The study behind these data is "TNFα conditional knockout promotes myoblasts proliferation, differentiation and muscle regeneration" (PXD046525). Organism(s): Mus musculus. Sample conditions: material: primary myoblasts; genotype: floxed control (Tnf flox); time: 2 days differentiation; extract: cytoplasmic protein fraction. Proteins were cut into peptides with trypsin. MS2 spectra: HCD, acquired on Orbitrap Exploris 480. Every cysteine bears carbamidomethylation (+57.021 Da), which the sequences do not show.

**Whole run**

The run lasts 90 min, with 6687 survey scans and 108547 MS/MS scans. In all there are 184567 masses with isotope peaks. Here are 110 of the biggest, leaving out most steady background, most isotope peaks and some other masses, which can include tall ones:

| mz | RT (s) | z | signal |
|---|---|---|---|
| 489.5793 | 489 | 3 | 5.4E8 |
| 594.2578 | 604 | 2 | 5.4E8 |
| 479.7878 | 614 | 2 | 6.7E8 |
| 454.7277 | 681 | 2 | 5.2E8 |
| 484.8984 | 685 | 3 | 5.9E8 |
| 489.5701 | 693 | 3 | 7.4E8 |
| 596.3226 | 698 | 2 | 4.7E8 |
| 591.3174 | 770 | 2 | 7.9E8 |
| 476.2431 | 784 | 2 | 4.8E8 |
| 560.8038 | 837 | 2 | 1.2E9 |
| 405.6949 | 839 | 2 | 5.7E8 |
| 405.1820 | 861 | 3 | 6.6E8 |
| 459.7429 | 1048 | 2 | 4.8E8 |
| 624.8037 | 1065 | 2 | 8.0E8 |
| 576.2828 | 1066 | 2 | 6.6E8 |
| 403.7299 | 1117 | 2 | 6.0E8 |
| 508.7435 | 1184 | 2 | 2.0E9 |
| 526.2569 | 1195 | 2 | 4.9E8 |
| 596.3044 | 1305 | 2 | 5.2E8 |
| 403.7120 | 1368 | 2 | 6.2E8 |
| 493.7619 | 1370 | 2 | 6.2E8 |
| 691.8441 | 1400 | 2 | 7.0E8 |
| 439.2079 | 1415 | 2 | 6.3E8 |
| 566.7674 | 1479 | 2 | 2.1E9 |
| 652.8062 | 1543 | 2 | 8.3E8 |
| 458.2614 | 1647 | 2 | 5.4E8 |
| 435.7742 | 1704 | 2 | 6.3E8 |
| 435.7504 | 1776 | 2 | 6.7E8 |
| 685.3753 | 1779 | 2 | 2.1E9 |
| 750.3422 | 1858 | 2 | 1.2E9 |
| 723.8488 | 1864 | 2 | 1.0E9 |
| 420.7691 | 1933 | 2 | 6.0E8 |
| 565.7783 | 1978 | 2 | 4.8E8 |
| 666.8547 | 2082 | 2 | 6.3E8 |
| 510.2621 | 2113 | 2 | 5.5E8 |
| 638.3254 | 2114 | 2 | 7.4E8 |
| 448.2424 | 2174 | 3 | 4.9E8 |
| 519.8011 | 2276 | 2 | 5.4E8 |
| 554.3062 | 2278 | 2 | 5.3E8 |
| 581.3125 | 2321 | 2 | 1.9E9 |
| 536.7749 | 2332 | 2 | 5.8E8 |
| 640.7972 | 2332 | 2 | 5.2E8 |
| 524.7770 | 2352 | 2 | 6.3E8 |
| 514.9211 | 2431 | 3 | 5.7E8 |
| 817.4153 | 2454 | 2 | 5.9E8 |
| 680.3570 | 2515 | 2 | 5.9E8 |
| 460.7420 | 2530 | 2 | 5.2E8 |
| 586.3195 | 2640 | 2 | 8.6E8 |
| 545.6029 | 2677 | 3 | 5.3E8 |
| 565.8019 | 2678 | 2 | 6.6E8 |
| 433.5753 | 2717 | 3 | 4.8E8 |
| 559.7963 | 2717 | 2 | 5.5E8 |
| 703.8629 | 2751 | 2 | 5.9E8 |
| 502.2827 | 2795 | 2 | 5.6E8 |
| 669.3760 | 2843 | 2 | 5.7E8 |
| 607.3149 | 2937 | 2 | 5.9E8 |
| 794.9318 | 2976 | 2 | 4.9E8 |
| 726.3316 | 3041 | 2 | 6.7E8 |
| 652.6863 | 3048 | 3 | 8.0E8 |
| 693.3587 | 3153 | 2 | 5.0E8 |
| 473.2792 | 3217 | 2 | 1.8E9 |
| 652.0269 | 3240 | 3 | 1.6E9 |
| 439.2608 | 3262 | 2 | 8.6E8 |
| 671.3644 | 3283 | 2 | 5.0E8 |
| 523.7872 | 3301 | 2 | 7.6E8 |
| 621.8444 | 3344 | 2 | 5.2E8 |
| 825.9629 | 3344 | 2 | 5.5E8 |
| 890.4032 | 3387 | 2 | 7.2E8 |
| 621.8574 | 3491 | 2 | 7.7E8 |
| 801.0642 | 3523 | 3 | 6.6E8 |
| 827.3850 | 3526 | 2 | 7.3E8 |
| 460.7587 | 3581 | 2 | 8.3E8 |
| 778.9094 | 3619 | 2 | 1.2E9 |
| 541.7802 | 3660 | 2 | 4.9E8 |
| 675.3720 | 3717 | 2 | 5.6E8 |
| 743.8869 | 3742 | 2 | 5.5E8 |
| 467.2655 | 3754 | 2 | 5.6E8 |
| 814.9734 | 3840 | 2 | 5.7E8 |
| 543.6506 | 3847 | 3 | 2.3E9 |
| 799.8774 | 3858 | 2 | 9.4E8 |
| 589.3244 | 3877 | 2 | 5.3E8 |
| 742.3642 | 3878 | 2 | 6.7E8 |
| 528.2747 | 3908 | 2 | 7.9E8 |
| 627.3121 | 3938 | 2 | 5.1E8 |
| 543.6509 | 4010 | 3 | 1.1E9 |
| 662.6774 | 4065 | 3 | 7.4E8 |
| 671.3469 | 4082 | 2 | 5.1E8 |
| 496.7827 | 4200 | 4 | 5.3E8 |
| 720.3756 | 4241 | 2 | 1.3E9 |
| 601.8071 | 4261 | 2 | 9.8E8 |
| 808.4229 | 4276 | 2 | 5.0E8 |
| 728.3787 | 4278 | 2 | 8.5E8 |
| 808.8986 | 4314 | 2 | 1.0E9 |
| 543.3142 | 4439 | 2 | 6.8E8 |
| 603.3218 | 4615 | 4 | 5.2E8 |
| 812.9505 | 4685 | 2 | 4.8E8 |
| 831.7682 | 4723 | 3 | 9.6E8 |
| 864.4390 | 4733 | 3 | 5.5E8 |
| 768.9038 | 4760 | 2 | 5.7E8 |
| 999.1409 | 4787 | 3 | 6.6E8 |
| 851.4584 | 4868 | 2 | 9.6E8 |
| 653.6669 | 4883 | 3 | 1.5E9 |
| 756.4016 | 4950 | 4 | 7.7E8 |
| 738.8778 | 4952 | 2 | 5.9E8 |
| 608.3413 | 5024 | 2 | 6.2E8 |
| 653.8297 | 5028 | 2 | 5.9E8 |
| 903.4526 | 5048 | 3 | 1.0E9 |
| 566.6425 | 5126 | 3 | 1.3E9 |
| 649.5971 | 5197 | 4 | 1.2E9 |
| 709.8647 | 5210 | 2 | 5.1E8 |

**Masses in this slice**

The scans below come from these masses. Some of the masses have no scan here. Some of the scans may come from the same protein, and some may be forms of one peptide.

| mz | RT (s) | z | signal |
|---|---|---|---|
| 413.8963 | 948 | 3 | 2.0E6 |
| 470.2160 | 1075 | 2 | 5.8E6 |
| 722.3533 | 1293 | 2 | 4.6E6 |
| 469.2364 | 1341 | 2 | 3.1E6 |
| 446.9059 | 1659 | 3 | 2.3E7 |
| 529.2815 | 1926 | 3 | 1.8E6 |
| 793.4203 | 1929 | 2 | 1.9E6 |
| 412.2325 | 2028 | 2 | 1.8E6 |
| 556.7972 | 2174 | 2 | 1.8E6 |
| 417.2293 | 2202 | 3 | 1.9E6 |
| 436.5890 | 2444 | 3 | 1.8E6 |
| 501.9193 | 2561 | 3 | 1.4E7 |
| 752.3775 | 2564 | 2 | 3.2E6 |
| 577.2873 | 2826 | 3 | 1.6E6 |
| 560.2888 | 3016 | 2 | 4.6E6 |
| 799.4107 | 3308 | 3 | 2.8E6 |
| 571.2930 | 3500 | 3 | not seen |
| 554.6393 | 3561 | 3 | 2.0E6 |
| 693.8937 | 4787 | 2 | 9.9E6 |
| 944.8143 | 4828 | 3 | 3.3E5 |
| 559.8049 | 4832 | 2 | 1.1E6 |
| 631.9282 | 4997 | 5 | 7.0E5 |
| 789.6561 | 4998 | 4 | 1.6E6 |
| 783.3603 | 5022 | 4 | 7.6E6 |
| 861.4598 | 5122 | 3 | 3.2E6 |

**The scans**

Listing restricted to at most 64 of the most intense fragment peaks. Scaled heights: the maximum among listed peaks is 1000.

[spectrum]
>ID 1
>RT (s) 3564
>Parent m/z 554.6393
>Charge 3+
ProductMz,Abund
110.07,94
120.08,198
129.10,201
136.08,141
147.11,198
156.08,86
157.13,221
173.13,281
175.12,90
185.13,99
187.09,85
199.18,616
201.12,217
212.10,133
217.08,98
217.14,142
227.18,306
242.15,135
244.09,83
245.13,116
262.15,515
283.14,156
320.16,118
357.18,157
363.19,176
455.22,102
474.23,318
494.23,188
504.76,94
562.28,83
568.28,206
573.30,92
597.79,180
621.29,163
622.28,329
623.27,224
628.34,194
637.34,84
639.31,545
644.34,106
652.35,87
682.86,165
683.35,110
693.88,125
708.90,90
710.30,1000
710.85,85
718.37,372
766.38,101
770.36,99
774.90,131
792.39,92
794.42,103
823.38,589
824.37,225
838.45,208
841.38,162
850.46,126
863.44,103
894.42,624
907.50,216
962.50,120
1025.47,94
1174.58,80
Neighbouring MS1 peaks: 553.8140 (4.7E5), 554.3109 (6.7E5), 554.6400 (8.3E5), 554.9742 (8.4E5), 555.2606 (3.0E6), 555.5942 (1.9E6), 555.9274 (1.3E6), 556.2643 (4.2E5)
Possible peptides:
1) LLAGLADGLGHAVPN[Deamidated]SR (prob. 0.99)
Assigned peaks:
mz,ion
175.12,y1
262.15,y2
474.23,y4
573.30,y5
644.34,y6
504.76,y10++
562.28,y11++
597.79,y12++
718.37,y15++
227.18,b2
199.18,a2
242.15,int. LAG
244.09,int. ADG
357.18,int. GLAD
110.07,imm(H)

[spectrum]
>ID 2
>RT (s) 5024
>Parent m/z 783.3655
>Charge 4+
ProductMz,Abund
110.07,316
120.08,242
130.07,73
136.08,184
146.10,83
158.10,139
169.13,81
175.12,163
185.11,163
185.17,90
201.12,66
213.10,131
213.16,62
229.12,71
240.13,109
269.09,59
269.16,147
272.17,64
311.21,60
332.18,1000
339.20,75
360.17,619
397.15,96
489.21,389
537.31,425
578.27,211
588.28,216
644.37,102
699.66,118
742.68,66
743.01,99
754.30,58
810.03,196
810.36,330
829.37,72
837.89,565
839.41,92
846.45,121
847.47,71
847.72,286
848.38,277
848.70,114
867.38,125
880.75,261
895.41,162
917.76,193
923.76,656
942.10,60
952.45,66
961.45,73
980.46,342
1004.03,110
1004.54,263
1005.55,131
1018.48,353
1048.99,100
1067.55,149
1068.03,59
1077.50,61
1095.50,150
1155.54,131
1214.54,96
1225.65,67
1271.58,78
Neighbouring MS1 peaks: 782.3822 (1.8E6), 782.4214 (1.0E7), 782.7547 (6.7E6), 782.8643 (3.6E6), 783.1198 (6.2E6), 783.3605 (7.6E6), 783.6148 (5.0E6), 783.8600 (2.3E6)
Possible peptides: no peptide assigned

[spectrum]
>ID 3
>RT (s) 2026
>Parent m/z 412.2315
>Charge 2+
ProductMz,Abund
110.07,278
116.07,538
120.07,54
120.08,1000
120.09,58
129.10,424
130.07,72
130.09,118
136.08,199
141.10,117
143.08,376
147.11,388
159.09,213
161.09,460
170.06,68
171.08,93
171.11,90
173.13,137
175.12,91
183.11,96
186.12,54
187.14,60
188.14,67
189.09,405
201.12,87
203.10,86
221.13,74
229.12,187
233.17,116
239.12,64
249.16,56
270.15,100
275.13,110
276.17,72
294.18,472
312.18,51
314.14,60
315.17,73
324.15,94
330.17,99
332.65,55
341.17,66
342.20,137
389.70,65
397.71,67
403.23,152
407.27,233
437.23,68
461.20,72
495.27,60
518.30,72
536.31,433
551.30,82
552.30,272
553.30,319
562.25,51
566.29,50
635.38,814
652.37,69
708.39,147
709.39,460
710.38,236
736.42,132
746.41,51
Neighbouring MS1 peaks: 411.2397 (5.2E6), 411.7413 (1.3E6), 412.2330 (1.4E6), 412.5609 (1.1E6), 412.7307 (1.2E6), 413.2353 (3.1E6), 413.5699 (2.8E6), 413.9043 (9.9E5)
Possible peptides:
1) STVEIFK (prob. 0.99)
Assigned peaks:
mz,ion
147.11,y1
294.18,y2
407.27,y3
536.31,y4
635.38,y5
736.42,y6
189.09,b2
129.10,y1-H2O
130.09,y1-NH3
276.17,y2-H2O
518.30,y4-H2O
171.08,b2-H2O
270.15,b3-H2O
161.09,a2
403.23,prec-H2O++
173.13,int. TV-CO
183.11,int. TV-H2O
201.12,int. TV
229.12,int. VE
330.17,int. TVE
342.20,int. VEI
120.08,imm(F)

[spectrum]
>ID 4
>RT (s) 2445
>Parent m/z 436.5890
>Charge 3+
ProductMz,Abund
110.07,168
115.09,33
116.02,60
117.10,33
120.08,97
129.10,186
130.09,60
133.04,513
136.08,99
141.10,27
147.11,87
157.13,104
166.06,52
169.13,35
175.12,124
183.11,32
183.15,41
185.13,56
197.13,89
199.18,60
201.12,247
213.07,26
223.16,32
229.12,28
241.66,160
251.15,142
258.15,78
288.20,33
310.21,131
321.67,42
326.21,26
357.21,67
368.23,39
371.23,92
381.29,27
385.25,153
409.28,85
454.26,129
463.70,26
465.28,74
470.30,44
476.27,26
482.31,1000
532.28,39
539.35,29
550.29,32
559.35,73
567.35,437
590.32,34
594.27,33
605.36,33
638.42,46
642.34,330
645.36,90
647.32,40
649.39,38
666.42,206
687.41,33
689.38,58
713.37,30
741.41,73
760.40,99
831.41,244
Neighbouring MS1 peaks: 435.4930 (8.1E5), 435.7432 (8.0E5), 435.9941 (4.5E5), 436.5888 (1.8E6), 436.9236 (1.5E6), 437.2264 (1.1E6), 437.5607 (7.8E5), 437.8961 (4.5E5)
Possible peptides:
1) KEPVLVCPPLR (prob. 0.99)
Assigned peaks:
mz,ion
175.12,y1
288.20,y2
385.25,y3
482.31,y4
241.66,y4++
642.34,y5
321.67,y5++
741.41,y6
258.15,b2
454.26,b4
567.35,b5
666.42,b6
368.23,y3-NH3
465.28,y4-NH3
649.39,b6-NH3
169.13,int. PV-CO
197.13,int. PV
310.21,int. PVL
409.28,int. PVLV
133.04,imm(C(cam))

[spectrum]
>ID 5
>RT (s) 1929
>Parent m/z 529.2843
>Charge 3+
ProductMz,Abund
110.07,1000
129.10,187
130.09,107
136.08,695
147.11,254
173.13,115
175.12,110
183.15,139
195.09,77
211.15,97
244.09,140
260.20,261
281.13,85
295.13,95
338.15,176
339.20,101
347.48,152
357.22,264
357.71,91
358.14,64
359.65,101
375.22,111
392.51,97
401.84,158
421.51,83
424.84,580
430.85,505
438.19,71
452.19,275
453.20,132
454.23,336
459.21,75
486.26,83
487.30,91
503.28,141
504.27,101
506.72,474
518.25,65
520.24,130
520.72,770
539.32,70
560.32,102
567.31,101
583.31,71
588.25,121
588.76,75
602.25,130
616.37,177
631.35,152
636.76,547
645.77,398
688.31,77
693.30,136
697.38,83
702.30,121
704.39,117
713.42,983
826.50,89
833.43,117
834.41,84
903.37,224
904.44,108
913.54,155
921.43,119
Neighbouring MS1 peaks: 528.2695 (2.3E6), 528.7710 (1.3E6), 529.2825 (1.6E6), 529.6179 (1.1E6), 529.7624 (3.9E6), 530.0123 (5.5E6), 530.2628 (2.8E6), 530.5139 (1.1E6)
Possible peptides:
1) EKEPVVAETVEEVK (prob. 0.90)
Assigned peaks:
mz,ion
147.11,y1
375.22,y3
504.27,y4
704.39,y6
833.43,y7
583.31,b5
129.10,y1-H2O
130.09,y1-NH3
357.22,y3-H2O
486.26,y4-H2O
Another precursor seems to contribute: HGEQHEGQHYSIPLQDLK [z=4] - b2 195.09, y2 260.20, b4 452.19, y4 503.28, y5 616.37, y6 713.42, y7 826.50, b8 903.37, y8 913.54

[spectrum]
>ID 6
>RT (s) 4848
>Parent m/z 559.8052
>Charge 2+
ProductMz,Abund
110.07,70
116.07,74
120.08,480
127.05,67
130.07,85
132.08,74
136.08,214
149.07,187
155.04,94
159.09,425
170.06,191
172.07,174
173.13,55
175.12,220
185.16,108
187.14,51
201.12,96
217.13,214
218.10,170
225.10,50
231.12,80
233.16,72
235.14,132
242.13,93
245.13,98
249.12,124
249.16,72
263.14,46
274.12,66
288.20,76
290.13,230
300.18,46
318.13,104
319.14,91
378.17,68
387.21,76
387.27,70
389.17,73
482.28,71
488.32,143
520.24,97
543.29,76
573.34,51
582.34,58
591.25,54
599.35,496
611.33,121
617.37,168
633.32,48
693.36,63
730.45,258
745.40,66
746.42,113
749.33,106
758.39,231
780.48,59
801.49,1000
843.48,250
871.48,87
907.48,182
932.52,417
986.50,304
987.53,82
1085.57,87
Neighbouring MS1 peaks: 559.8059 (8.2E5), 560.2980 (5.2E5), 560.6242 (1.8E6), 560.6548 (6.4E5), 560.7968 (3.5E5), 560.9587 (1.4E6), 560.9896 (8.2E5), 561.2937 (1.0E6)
Possible peptides:
1) WMALESILR (prob. 0.99)
Assigned peaks:
mz,ion
175.12,y1
288.20,y2
488.32,y4
617.37,y5
730.45,y6
801.49,y7
932.52,y8
318.13,b2
389.17,b3
599.35,y5-H2O
300.18,y5-H2O++
290.13,a2
159.09,imm(W)
Another precursor seems to contribute: GNFIYVDIFEGHLR [z=3] - b2 172.07, b3 319.14, y4 482.28, y5 611.33, y7 871.48, y9 1085.57

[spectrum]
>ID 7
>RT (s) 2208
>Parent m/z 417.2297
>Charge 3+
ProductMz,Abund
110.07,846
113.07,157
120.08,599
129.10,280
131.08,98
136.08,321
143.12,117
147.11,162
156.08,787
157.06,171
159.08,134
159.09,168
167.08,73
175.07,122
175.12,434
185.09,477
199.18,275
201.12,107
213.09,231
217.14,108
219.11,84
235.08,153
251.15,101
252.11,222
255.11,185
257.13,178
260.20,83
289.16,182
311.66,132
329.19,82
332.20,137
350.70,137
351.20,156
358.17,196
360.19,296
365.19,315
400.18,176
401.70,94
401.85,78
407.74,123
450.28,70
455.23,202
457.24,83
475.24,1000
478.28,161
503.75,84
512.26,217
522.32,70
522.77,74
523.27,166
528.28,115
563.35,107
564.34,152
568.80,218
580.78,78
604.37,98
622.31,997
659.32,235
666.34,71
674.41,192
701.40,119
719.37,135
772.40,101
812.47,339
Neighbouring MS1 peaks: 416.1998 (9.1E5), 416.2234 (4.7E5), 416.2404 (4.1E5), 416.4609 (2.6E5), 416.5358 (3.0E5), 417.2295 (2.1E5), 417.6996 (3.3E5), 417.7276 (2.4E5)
Possible peptides:
1) ILNHIMAVTTH (prob. 0.99)
Assigned peaks:
mz,ion
156.08,y1
257.13,y2
358.17,y3
457.24,y4
528.28,y5
659.32,y6
772.40,y7
455.23,y8++
512.26,y9++
568.80,y10++
478.28,b4
503.75,y9-NH3++
199.18,a2
365.19,int. LNH
110.07,imm(H)

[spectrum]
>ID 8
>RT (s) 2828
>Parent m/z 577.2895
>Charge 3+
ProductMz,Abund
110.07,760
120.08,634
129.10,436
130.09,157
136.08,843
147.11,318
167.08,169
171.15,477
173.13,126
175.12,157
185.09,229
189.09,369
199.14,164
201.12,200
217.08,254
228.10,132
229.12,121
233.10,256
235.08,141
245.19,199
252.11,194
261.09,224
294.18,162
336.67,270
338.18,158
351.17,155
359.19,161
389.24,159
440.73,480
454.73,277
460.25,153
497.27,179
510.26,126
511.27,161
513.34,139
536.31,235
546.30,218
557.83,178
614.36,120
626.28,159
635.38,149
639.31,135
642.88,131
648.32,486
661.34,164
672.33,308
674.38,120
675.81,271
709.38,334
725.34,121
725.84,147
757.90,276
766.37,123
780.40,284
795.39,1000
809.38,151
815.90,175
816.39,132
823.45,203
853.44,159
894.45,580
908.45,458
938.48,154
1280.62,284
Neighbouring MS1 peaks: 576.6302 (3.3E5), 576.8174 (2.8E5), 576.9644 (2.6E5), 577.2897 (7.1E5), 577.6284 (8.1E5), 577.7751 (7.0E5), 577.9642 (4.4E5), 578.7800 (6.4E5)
Compared with scan 3, the neutral mass is about 906.40 Da heavier. Shared peaks include that scan's y1, y2, y4 and y5.
Possible peptides:
1) VVNHPNMDSTVEIFK (prob. 0.99)
Assigned peaks:
mz,ion
147.11,y1
294.18,y2
536.31,y4
635.38,y5
823.45,y7
938.48,y8
1280.62,y11
766.37,y13++
815.90,y14++
199.14,b2
661.34,b6
129.10,y1-H2O
130.09,y1-NH3
171.15,a2
110.07,imm(H)
120.08,imm(F)

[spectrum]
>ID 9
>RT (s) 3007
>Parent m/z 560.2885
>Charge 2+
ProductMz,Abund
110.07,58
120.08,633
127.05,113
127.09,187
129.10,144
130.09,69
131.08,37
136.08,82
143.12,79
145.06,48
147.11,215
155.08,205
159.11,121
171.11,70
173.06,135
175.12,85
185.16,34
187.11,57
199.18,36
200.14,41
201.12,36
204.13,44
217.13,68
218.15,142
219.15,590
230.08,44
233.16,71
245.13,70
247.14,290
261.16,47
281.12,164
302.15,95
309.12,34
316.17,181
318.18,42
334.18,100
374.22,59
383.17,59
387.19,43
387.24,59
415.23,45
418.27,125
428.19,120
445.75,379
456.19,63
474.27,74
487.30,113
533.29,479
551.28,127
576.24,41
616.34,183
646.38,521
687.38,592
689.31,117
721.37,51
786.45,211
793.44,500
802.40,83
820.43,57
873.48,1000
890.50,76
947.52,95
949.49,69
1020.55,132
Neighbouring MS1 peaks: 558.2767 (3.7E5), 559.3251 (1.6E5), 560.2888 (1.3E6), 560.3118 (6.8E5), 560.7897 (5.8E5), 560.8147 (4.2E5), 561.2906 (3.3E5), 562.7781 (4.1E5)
Possible peptides:
1) GDGPFIDSLAK (prob. 0.99)
Assigned peaks:
mz,ion
147.11,y1
218.15,y2
418.27,y4
533.29,y5
646.38,y6
793.44,y7
890.50,y8
445.75,y8++
947.52,y9
474.27,y9++
173.06,b2
230.08,b3
129.10,y1-H2O
130.09,y1-NH3
200.14,y2-H2O
201.12,y2-NH3
873.48,y8-NH3
309.12,b4-H2O
456.19,b5-H2O
145.06,a2
551.28,prec-H2O++
127.09,int. GP-CO
155.08,int. GP
217.13,int. PF-CO
233.16,int. FI-CO
245.13,int. PF
261.16,int. FI
302.15,int. GPF
387.19,int. DSLA
415.23,int. GPFI
120.08,imm(F)
Another precursor seems to contribute: VFSVAELQAR [z=2] - y1 175.12, b2 247.14, b3 334.18, y3 374.22, y4 487.30, y5 616.34, y6 687.38, y7 786.45, y9 1020.55

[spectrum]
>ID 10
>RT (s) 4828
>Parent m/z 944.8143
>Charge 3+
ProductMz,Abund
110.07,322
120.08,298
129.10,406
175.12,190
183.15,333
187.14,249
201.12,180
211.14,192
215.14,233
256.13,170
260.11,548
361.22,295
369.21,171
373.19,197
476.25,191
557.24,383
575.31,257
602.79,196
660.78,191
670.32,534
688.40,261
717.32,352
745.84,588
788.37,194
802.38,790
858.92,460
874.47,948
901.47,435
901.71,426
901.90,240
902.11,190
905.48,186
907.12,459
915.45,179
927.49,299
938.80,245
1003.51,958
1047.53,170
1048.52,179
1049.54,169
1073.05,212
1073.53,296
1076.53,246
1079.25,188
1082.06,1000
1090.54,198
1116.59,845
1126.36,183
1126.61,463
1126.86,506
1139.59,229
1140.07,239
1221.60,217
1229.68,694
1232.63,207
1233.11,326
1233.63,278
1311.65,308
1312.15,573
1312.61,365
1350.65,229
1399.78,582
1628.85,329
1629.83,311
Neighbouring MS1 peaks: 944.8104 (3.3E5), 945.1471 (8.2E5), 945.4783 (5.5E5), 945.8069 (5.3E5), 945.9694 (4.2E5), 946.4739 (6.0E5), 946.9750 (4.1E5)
Possible peptides:
1) LPGTWDPATHQGGN[Deamidated]GILLEGELVDVSR (prob. 0.95)
Assigned peaks:
mz,ion
175.12,y1
361.22,y3
476.25,y4
575.31,y5
688.40,y6
874.47,y8
1003.51,y9
1116.59,y10
1229.68,y11
1399.78,y13
1628.85,y16
1082.06,y21++
1139.59,y22++
1232.63,y23++
1311.65,y25++
907.12,y26+++
211.14,b2
369.21,b4
670.32,b6
1076.53,b10
602.79,b11++
717.32,b14++
745.84,b15++
802.38,b16++
858.92,b17++
915.45,b18++
1073.05,y21-H2O++
1073.53,y21-NH3++
183.15,a2
1048.52,a10
938.80,prec-H2O+++
256.13,int. PGT
557.24,int. PGTWD
110.07,imm(H)
1312.15,y25++ 13C

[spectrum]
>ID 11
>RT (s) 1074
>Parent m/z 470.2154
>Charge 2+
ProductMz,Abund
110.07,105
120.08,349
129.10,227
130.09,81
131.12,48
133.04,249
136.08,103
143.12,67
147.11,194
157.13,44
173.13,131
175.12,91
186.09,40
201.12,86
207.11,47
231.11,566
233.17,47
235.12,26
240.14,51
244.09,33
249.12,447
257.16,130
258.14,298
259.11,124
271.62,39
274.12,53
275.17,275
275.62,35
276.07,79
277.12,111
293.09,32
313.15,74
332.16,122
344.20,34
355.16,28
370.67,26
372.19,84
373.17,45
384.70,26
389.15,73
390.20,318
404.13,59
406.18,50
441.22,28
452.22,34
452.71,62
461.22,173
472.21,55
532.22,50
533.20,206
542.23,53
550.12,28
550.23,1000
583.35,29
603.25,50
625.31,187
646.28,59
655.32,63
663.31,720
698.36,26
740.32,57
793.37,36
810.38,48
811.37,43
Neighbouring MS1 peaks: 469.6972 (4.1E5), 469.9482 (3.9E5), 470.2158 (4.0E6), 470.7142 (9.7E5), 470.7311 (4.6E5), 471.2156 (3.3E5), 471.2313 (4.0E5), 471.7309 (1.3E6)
Possible peptides:
1) EFLCDQK (prob. 0.99)
Assigned peaks:
mz,ion
147.11,y1
275.17,y2
275.62,y4++
663.31,y5
332.16,y5++
810.38,y6
277.12,b2
390.20,b3
550.23,b4
129.10,y1-H2O
130.09,y1-NH3
257.16,y2-H2O
258.14,y2-NH3
373.17,y3-NH3
533.20,y4-NH3
646.28,y5-NH3
259.11,b2-H2O
372.19,b3-H2O
532.22,b4-H2O
249.12,a2
244.09,int. DQ
274.12,int. LC
276.07,int. CD
389.15,int. LCD
404.13,int. CDQ
120.08,imm(F)
133.04,imm(C(cam))

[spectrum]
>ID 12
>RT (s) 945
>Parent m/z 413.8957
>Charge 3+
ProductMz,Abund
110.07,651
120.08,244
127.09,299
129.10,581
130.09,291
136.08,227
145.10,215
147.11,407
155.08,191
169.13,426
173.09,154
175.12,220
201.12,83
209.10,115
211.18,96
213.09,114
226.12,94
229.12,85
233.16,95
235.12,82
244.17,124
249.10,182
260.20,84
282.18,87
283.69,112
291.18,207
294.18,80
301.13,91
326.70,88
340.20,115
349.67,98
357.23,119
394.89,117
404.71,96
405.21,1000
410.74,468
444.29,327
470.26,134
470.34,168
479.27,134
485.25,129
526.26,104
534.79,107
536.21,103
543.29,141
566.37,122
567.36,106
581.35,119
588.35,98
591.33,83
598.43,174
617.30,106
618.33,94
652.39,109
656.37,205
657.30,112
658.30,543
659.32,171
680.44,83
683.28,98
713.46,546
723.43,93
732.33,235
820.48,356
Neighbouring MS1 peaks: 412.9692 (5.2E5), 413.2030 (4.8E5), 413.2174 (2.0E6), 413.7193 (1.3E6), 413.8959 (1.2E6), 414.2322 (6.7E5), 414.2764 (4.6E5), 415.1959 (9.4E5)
Possible peptides:
1) GPQHPAAHGVLR (prob. 0.99)
Assigned peaks:
mz,ion
175.12,y1
444.29,y4
581.35,y5
291.18,y5++
652.39,y6
326.70,y6++
723.43,y7
820.48,y8
410.74,y8++
479.27,y9++
394.89,y11+++
155.08,b2
534.79,y10-NH3++
127.09,a2
110.07,imm(H)

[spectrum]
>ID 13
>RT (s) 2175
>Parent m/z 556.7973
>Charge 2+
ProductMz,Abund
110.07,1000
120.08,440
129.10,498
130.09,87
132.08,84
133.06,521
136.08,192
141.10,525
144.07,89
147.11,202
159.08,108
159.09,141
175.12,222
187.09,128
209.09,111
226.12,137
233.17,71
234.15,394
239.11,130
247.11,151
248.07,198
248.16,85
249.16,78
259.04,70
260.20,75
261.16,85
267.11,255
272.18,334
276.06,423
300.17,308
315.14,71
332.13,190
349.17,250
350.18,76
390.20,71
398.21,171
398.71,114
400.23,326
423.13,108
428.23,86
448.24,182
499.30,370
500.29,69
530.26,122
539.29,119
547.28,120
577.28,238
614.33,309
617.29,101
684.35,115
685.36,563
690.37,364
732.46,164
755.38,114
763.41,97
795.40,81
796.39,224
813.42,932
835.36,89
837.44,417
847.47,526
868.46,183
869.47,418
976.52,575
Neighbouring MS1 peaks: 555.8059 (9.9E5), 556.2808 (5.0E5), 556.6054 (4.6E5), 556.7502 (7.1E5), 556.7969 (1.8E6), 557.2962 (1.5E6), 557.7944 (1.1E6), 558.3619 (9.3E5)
Possible peptides:
1) LWQADVPAGR (prob. 0.99)
Assigned peaks:
mz,ion
175.12,y1
400.23,y4
499.30,y5
614.33,y6
685.36,y7
813.42,y8
300.17,b2
428.23,b3
795.40,y8-H2O
796.39,y8-NH3
398.21,y8-H2O++
272.18,a2
226.12,int. PAG
159.09,imm(W)

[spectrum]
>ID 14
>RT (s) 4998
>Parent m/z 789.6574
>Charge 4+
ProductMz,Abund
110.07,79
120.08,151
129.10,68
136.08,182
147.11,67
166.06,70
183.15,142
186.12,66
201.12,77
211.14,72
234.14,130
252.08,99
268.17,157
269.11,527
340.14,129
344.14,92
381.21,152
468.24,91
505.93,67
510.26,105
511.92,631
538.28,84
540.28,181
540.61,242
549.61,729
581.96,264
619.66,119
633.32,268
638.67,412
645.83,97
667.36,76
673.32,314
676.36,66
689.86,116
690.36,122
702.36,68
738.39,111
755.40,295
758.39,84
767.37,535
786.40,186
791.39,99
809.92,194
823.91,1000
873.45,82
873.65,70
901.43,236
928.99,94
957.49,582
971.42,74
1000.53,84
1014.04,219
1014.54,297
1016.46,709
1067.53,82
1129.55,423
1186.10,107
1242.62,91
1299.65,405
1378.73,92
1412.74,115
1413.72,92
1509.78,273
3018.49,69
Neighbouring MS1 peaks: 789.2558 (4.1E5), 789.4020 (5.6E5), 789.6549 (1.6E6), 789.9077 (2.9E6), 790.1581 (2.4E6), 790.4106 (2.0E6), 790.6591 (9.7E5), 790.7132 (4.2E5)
Possible peptides:
1) MHAAYIRPGGVHQDLPLGLLDDIYEFSK (prob. 0.99)
Assigned peaks:
mz,ion
147.11,y1
234.14,y2
510.26,y4
673.32,y5
786.40,y6
901.43,y7
1016.46,y8
1129.55,y9
1242.62,y10
1299.65,y11
1412.74,y12
1509.78,y13
755.40,y13++
269.11,b2
340.14,b3
645.83,b12++
767.37,b14++
511.92,b14+++
823.91,b15++
549.61,b15+++
581.96,b16+++
928.99,b17++
619.66,b17+++
957.49,b18++
638.67,b18+++
1014.04,b19++
676.36,b19+++
129.10,y1-H2O
183.15,int. LP-CO
211.14,int. LP
268.17,int. PLG
344.14,int. LDD
110.07,imm(H)
120.08,imm(F)
136.08,imm(Y)
1014.54,b19++ 13C

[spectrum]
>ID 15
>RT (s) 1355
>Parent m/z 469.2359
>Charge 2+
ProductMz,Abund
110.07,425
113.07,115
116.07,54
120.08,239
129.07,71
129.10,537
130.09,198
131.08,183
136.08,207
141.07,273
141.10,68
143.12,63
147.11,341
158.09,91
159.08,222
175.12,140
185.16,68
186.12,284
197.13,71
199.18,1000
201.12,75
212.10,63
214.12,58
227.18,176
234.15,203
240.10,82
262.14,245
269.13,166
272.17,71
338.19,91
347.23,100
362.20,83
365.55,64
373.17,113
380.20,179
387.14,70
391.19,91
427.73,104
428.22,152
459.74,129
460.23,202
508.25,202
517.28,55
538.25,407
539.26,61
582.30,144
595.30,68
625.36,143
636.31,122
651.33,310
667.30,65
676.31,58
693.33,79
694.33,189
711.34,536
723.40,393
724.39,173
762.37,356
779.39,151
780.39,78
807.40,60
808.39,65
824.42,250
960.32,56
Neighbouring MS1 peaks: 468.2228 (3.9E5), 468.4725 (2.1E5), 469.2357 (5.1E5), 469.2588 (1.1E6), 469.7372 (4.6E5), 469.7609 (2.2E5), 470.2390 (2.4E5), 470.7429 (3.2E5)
Possible peptides:
1) GTQLFEDK (prob. 0.99)
Assigned peaks:
mz,ion
147.11,y1
262.14,y2
391.19,y3
538.25,y4
651.33,y5
779.39,y6
159.08,b2
129.10,y1-H2O
130.09,y1-NH3
373.17,y3-H2O
762.37,y6-NH3
141.07,b2-H2O
269.13,b3-H2O
131.08,a2
460.23,prec-H2O++
120.08,imm(F)

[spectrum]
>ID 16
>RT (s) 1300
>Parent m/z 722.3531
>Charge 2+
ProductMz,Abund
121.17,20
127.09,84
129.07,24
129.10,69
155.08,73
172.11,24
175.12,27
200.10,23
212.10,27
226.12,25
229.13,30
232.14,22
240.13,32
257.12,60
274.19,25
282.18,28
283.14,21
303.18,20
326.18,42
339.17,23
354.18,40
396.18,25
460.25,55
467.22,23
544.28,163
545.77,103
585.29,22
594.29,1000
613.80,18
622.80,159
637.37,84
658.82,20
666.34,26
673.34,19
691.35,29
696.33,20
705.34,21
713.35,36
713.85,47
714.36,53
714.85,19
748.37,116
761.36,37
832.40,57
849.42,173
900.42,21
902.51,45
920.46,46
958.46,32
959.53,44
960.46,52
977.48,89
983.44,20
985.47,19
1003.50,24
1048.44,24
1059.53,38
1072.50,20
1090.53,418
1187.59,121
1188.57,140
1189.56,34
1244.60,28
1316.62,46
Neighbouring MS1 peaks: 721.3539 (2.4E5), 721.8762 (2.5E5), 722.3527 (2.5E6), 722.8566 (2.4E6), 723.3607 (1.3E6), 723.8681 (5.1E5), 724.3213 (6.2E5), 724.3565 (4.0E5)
Possible peptides: unassigned
A peptide near this m/z would explain some peaks: KQEVQAWDGEVR [z=2] - y1 175.12, y2 274.19, y4 460.25, y6 761.36, y7 832.40, y8 960.46, b8 985.47, y9 1059.53, y10 1188.57, y11 1316.62

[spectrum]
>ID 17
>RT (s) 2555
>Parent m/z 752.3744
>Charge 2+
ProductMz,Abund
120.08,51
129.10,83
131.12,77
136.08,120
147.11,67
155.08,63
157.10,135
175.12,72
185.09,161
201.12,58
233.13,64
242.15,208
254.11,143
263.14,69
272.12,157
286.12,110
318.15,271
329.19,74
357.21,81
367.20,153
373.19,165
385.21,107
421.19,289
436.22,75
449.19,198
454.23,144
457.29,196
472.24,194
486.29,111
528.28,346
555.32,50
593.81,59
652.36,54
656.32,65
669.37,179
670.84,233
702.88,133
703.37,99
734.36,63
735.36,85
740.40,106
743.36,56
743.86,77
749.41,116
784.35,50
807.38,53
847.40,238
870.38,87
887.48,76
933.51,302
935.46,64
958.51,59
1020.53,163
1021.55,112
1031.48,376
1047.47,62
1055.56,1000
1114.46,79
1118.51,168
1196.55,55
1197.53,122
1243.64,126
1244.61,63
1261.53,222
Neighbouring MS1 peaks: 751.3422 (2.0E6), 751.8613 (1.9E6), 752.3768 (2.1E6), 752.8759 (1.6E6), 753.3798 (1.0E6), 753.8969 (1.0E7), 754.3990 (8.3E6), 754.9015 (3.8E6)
Possible peptides:
1) YPGMPAFAPDKPGR (prob. 0.99)
Assigned peaks:
mz,ion
175.12,y1
329.19,y3
457.29,y4
669.37,y6
740.40,y7
887.48,y8
958.51,y9
1055.56,y10
528.28,y10++
593.81,y11++
1243.64,y12
670.84,y13++
318.15,b3
449.19,b4
1047.47,b10
233.13,a2
421.19,a4
743.36,prec-H2O++
743.86,prec-NH3++
286.12,int. PGM
120.08,imm(F)
136.08,imm(Y)

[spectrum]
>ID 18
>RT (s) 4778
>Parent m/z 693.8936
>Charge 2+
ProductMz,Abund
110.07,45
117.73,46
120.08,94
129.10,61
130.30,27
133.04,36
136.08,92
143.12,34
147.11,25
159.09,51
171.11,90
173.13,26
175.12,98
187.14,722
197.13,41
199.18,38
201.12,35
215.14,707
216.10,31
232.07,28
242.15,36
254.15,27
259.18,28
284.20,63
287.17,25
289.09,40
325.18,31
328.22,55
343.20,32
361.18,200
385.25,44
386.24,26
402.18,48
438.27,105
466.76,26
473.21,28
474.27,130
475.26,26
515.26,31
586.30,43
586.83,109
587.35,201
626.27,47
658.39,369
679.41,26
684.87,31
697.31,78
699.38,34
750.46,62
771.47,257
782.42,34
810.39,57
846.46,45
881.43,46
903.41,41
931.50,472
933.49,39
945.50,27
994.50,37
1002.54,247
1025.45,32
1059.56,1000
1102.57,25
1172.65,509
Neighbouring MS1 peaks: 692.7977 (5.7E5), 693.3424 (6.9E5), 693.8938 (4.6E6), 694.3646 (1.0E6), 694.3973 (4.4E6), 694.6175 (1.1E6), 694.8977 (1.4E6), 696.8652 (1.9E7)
Possible peptides:
1) TLLGACLALIGER (prob. 0.99)
Assigned peaks:
mz,ion
175.12,y1
361.18,y3
474.27,y4
587.35,y5
658.39,y6
771.47,y7
931.50,y8
1002.54,y9
1059.56,y10
1172.65,y11
586.83,y11++
215.14,b2
328.22,b3
197.13,b2-H2O
438.27,b5-H2O
187.14,a2
143.12,int. LG-CO
171.11,int. LG
232.07,int. AC
284.20,int. LLG
289.09,int. GAC
402.18,int. LGAC
133.04,imm(C(cam))

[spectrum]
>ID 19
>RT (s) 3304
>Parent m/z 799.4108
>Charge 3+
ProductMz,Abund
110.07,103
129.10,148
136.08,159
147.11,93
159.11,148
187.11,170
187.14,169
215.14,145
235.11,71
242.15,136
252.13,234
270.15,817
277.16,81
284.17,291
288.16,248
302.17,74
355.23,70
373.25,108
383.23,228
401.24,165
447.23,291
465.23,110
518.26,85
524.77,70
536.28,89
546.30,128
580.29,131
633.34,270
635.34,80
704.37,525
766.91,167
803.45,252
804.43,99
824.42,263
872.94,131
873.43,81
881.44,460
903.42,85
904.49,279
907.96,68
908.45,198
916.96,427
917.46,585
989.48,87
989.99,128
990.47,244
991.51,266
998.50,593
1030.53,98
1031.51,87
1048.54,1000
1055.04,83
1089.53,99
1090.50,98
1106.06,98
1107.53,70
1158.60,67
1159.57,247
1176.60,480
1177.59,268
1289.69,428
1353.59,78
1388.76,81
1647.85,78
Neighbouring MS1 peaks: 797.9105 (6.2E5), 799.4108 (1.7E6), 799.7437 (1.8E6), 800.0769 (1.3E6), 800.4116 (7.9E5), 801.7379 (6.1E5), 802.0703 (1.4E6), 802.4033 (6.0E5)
Possible peptides:
1) VSTLYANN[Deamidated]GSVLQGSTVASVYHK (prob. 0.98)
Assigned peaks:
mz,ion
147.11,y1
447.23,y3
546.30,y4
633.34,y5
704.37,y6
803.45,y7
904.49,y8
991.51,y9
1048.54,y10
524.77,y10++
1176.60,y11
1289.69,y12
1388.76,y13
766.91,y15++
1647.85,y16
824.42,y16++
881.44,y17++
916.96,y18++
998.50,y19++
1055.04,y20++
187.11,b2
288.16,b3
401.24,b4
635.34,b6
1107.53,b11
129.10,y1-H2O
1030.53,y10-H2O
1031.51,y10-NH3
1158.60,y11-H2O
1159.57,y11-NH3
580.29,y11-NH3++
872.94,y17-NH3++
907.96,y18-H2O++
908.45,y18-NH3++
989.48,y19-H2O++
989.99,y19-NH3++
270.15,b3-H2O
383.23,b4-H2O
903.42,b9-H2O
1089.53,b11-H2O
1090.50,b11-NH3
159.11,a2
373.25,a4
187.14,int. TL-CO
215.14,int. TL
235.11,int. YA
242.15,int. LQ
277.16,int. LY
302.17,int. STL
465.23,int. STLY
110.07,imm(H)
136.08,imm(Y)
917.46,y18++ 13C

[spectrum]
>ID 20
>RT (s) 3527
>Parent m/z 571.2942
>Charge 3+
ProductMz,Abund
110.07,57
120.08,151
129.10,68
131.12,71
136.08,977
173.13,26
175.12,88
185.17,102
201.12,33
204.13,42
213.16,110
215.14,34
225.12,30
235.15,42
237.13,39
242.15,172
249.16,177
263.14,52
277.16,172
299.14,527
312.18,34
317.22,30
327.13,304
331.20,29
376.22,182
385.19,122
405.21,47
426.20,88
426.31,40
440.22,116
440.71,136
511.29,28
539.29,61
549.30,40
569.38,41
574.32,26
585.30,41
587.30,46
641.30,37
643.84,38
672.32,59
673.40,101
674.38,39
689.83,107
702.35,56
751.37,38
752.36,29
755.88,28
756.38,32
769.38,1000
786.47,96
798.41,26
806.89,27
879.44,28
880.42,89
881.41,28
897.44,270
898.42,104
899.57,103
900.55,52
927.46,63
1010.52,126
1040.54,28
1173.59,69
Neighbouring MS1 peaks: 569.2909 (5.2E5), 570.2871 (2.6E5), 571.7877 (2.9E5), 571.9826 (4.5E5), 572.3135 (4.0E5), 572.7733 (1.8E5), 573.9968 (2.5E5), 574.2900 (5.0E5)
Possible peptides:
1) YYVLYIQPSCIHR (prob. 0.99)
Assigned peaks:
mz,ion
175.12,y1
312.18,y2
585.30,y4
672.32,y5
769.38,y6
385.19,y6++
897.44,y7
1010.52,y8
1173.59,y9
587.30,y9++
643.84,y10++
327.13,b2
426.20,b3
539.29,b4
702.35,b5
1040.54,b8
751.37,y6-H2O
752.36,y6-NH3
879.44,y7-H2O
880.42,y7-NH3
440.22,y7-H2O++
440.71,y7-NH3++
299.14,a2
511.29,a4
185.17,int. VL-CO
213.16,int. VL
235.15,int. YV-CO
242.15,int. IQ
249.16,int. LY-CO
263.14,int. YV
277.16,int. LY
376.22,int. YVL
405.21,int. YIQ
110.07,imm(H)
136.08,imm(Y)

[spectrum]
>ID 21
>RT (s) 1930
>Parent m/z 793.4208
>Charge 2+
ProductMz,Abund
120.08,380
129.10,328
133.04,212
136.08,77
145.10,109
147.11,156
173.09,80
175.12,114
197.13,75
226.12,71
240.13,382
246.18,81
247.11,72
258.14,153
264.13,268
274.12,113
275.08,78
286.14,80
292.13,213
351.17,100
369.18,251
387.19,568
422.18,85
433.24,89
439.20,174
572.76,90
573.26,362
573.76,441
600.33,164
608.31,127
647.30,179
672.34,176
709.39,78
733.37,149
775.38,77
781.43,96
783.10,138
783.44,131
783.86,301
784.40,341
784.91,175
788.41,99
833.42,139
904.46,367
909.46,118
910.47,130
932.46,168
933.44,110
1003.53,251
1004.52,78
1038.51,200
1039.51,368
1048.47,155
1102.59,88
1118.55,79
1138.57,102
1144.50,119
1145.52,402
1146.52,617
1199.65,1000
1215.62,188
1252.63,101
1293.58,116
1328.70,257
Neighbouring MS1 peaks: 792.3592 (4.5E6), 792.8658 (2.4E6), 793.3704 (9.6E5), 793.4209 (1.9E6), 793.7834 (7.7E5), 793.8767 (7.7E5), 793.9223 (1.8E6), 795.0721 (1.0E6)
Possible peptides:
1) EKEPVVAETVEEVK (prob. 0.99)
Assigned peaks:
mz,ion
147.11,y1
246.18,y2
833.42,y7
904.46,y8
1003.53,y9
1102.59,y10
1199.65,y11
600.33,y11++
1328.70,y12
258.14,b2
387.19,b3
129.10,y1-H2O
240.13,b2-H2O
369.18,b3-H2O
784.91,prec-NH3++

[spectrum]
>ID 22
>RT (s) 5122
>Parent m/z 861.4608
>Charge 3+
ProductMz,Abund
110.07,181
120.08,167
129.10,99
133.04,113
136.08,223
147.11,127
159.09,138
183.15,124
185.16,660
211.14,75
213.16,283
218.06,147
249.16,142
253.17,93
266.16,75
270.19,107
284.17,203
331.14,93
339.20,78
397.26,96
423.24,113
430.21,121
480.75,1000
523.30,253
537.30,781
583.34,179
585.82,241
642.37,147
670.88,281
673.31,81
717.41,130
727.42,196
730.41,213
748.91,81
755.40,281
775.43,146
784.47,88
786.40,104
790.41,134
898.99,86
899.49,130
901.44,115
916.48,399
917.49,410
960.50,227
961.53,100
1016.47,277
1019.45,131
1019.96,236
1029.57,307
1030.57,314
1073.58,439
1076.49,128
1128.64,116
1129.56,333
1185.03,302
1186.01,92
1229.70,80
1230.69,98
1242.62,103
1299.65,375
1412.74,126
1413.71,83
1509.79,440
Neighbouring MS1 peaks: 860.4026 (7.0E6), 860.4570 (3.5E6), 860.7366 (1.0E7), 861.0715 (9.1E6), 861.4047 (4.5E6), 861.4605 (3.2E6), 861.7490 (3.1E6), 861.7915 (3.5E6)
Against scan 14, this peptide measures about 573.24 Da lighter. Shared peaks include scan 14's y7, y8, y9, y10, y11, y12, y13 and y13++. Shifted by that mass, divided by the ion's charge: that scan's b14++ to 480.75 (b9++ here), b15++ to 537.30 (b10++ here), b17++ to 642.37 (b12++ here), b18++ to 670.88 (b13++ here), b19++ to 727.42 (b14++ here).
Possible peptides:
1) IRPGGVHQDLPLGLLDDIYEFSK (prob. 0.99)
Assigned peaks:
mz,ion
147.11,y1
673.31,y5
786.40,y6
901.44,y7
1016.47,y8
1129.56,y9
1242.62,y10
1299.65,y11
1412.74,y12
1509.79,y13
755.40,y13++
270.19,b2
717.41,b7
423.24,b8++
960.50,b9
480.75,b9++
1073.58,b10
537.30,b10++
585.82,b11++
642.37,b12++
670.88,b13++
727.42,b14++
898.99,b17++
129.10,y1-H2O
253.17,b2-NH3
183.15,int. LP-CO
211.14,int. LP
110.07,imm(H)
120.08,imm(F)
136.08,imm(Y)
899.49,b17++ 13C

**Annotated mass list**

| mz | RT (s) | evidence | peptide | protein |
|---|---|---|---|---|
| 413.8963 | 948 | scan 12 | GPQHPAAHGVLR | Ndufs2 |
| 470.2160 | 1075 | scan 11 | EFLCDQK | Aif1l |
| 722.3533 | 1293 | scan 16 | no label | - |
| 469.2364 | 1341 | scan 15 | GTQLFEDK | Erbb2 |
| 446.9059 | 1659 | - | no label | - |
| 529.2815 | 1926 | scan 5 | EKEPVVAETVEEVK | Mrpl50 |
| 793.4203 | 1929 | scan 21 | EKEPVVAETVEEVK | Mrpl50 |
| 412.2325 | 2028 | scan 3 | STVEIFK | Pon3 (or a close relative) |
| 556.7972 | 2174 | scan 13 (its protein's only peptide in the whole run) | LWQADVPAGR | Cacng6 (rests on one peptide) |
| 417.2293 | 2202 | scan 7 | ILNHIMAVTTH | Ndufs2 |
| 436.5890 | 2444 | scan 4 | KEPVLVCPPLR | Mrpl50 |
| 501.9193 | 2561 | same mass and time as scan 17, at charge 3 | YPGMPAFAPDKPGR | Pon3 |
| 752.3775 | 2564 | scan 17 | YPGMPAFAPDKPGR | Pon3 |
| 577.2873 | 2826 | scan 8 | VVNHPNMDSTVEIFK | Pon3 |
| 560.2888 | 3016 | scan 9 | GDGPFIDSLAK | Arpin |
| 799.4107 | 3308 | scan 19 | VSTLYANN[Deamidated]GSVLQGSTVASVYHK | Pon3 |
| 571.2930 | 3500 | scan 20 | YYVLYIQPSCIHR | Arpin |
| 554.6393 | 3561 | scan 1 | LLAGLADGLGHAVPN[Deamidated]SR | Mrpl50 |
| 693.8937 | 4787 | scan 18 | TLLGACLALIGER | Pon3 |
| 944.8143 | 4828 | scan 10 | LPGTWDPATHQGGN[Deamidated]GILLEGELVDVSR | Arpin |
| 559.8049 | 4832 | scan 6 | WMALESILR | Erbb2 |
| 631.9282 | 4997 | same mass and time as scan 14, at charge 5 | MHAAYIRPGGVHQDLPLGLLDDIYEFSK | Ndufs2 |
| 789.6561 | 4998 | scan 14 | MHAAYIRPGGVHQDLPLGLLDDIYEFSK | Ndufs2 |
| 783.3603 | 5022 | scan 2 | no label | - |
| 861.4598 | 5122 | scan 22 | IRPGGVHQDLPLGLLDDIYEFSK | Ndufs2 |

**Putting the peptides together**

- Scans 1, 4, 5 and 21: 3 peptides of Large ribosomal subunit protein mL50 (Mrpl50, Q8VDT9). These scans cover residues 33-57 and 101-117 of its 159 residues.
- Scans 3, 8, 17, 18 and 19: 5 peptides of Serum paraoxonase/lactonase 3 (Pon3, Q62087). These scans cover residues 8-20, 71-84, 130-144 and 316-338 of its 354 residues. 1 of the peptides could also come from a close relative.
- Scans 6 and 15: 2 peptides of Receptor tyrosine-protein kinase erbB-2 (Erbb2, P70424). These scans cover residues 104-111 and 889-897 of its 1256 residues.
- Scans 7, 12, 14 and 22: 4 peptides of NADH dehydrogenase [ubiquinone] iron-sulfur protein 2, mitochondrial (Ndufs2, Q91WD5). These scans cover residues 85-96, 180-190 and 222-249 of its 463 residues.
- Scans 9, 10 and 20: 3 peptides of Arpin (Arpin, Q9D0A3). These scans cover residues 20-46, 59-71 and 164-174 of its 226 residues.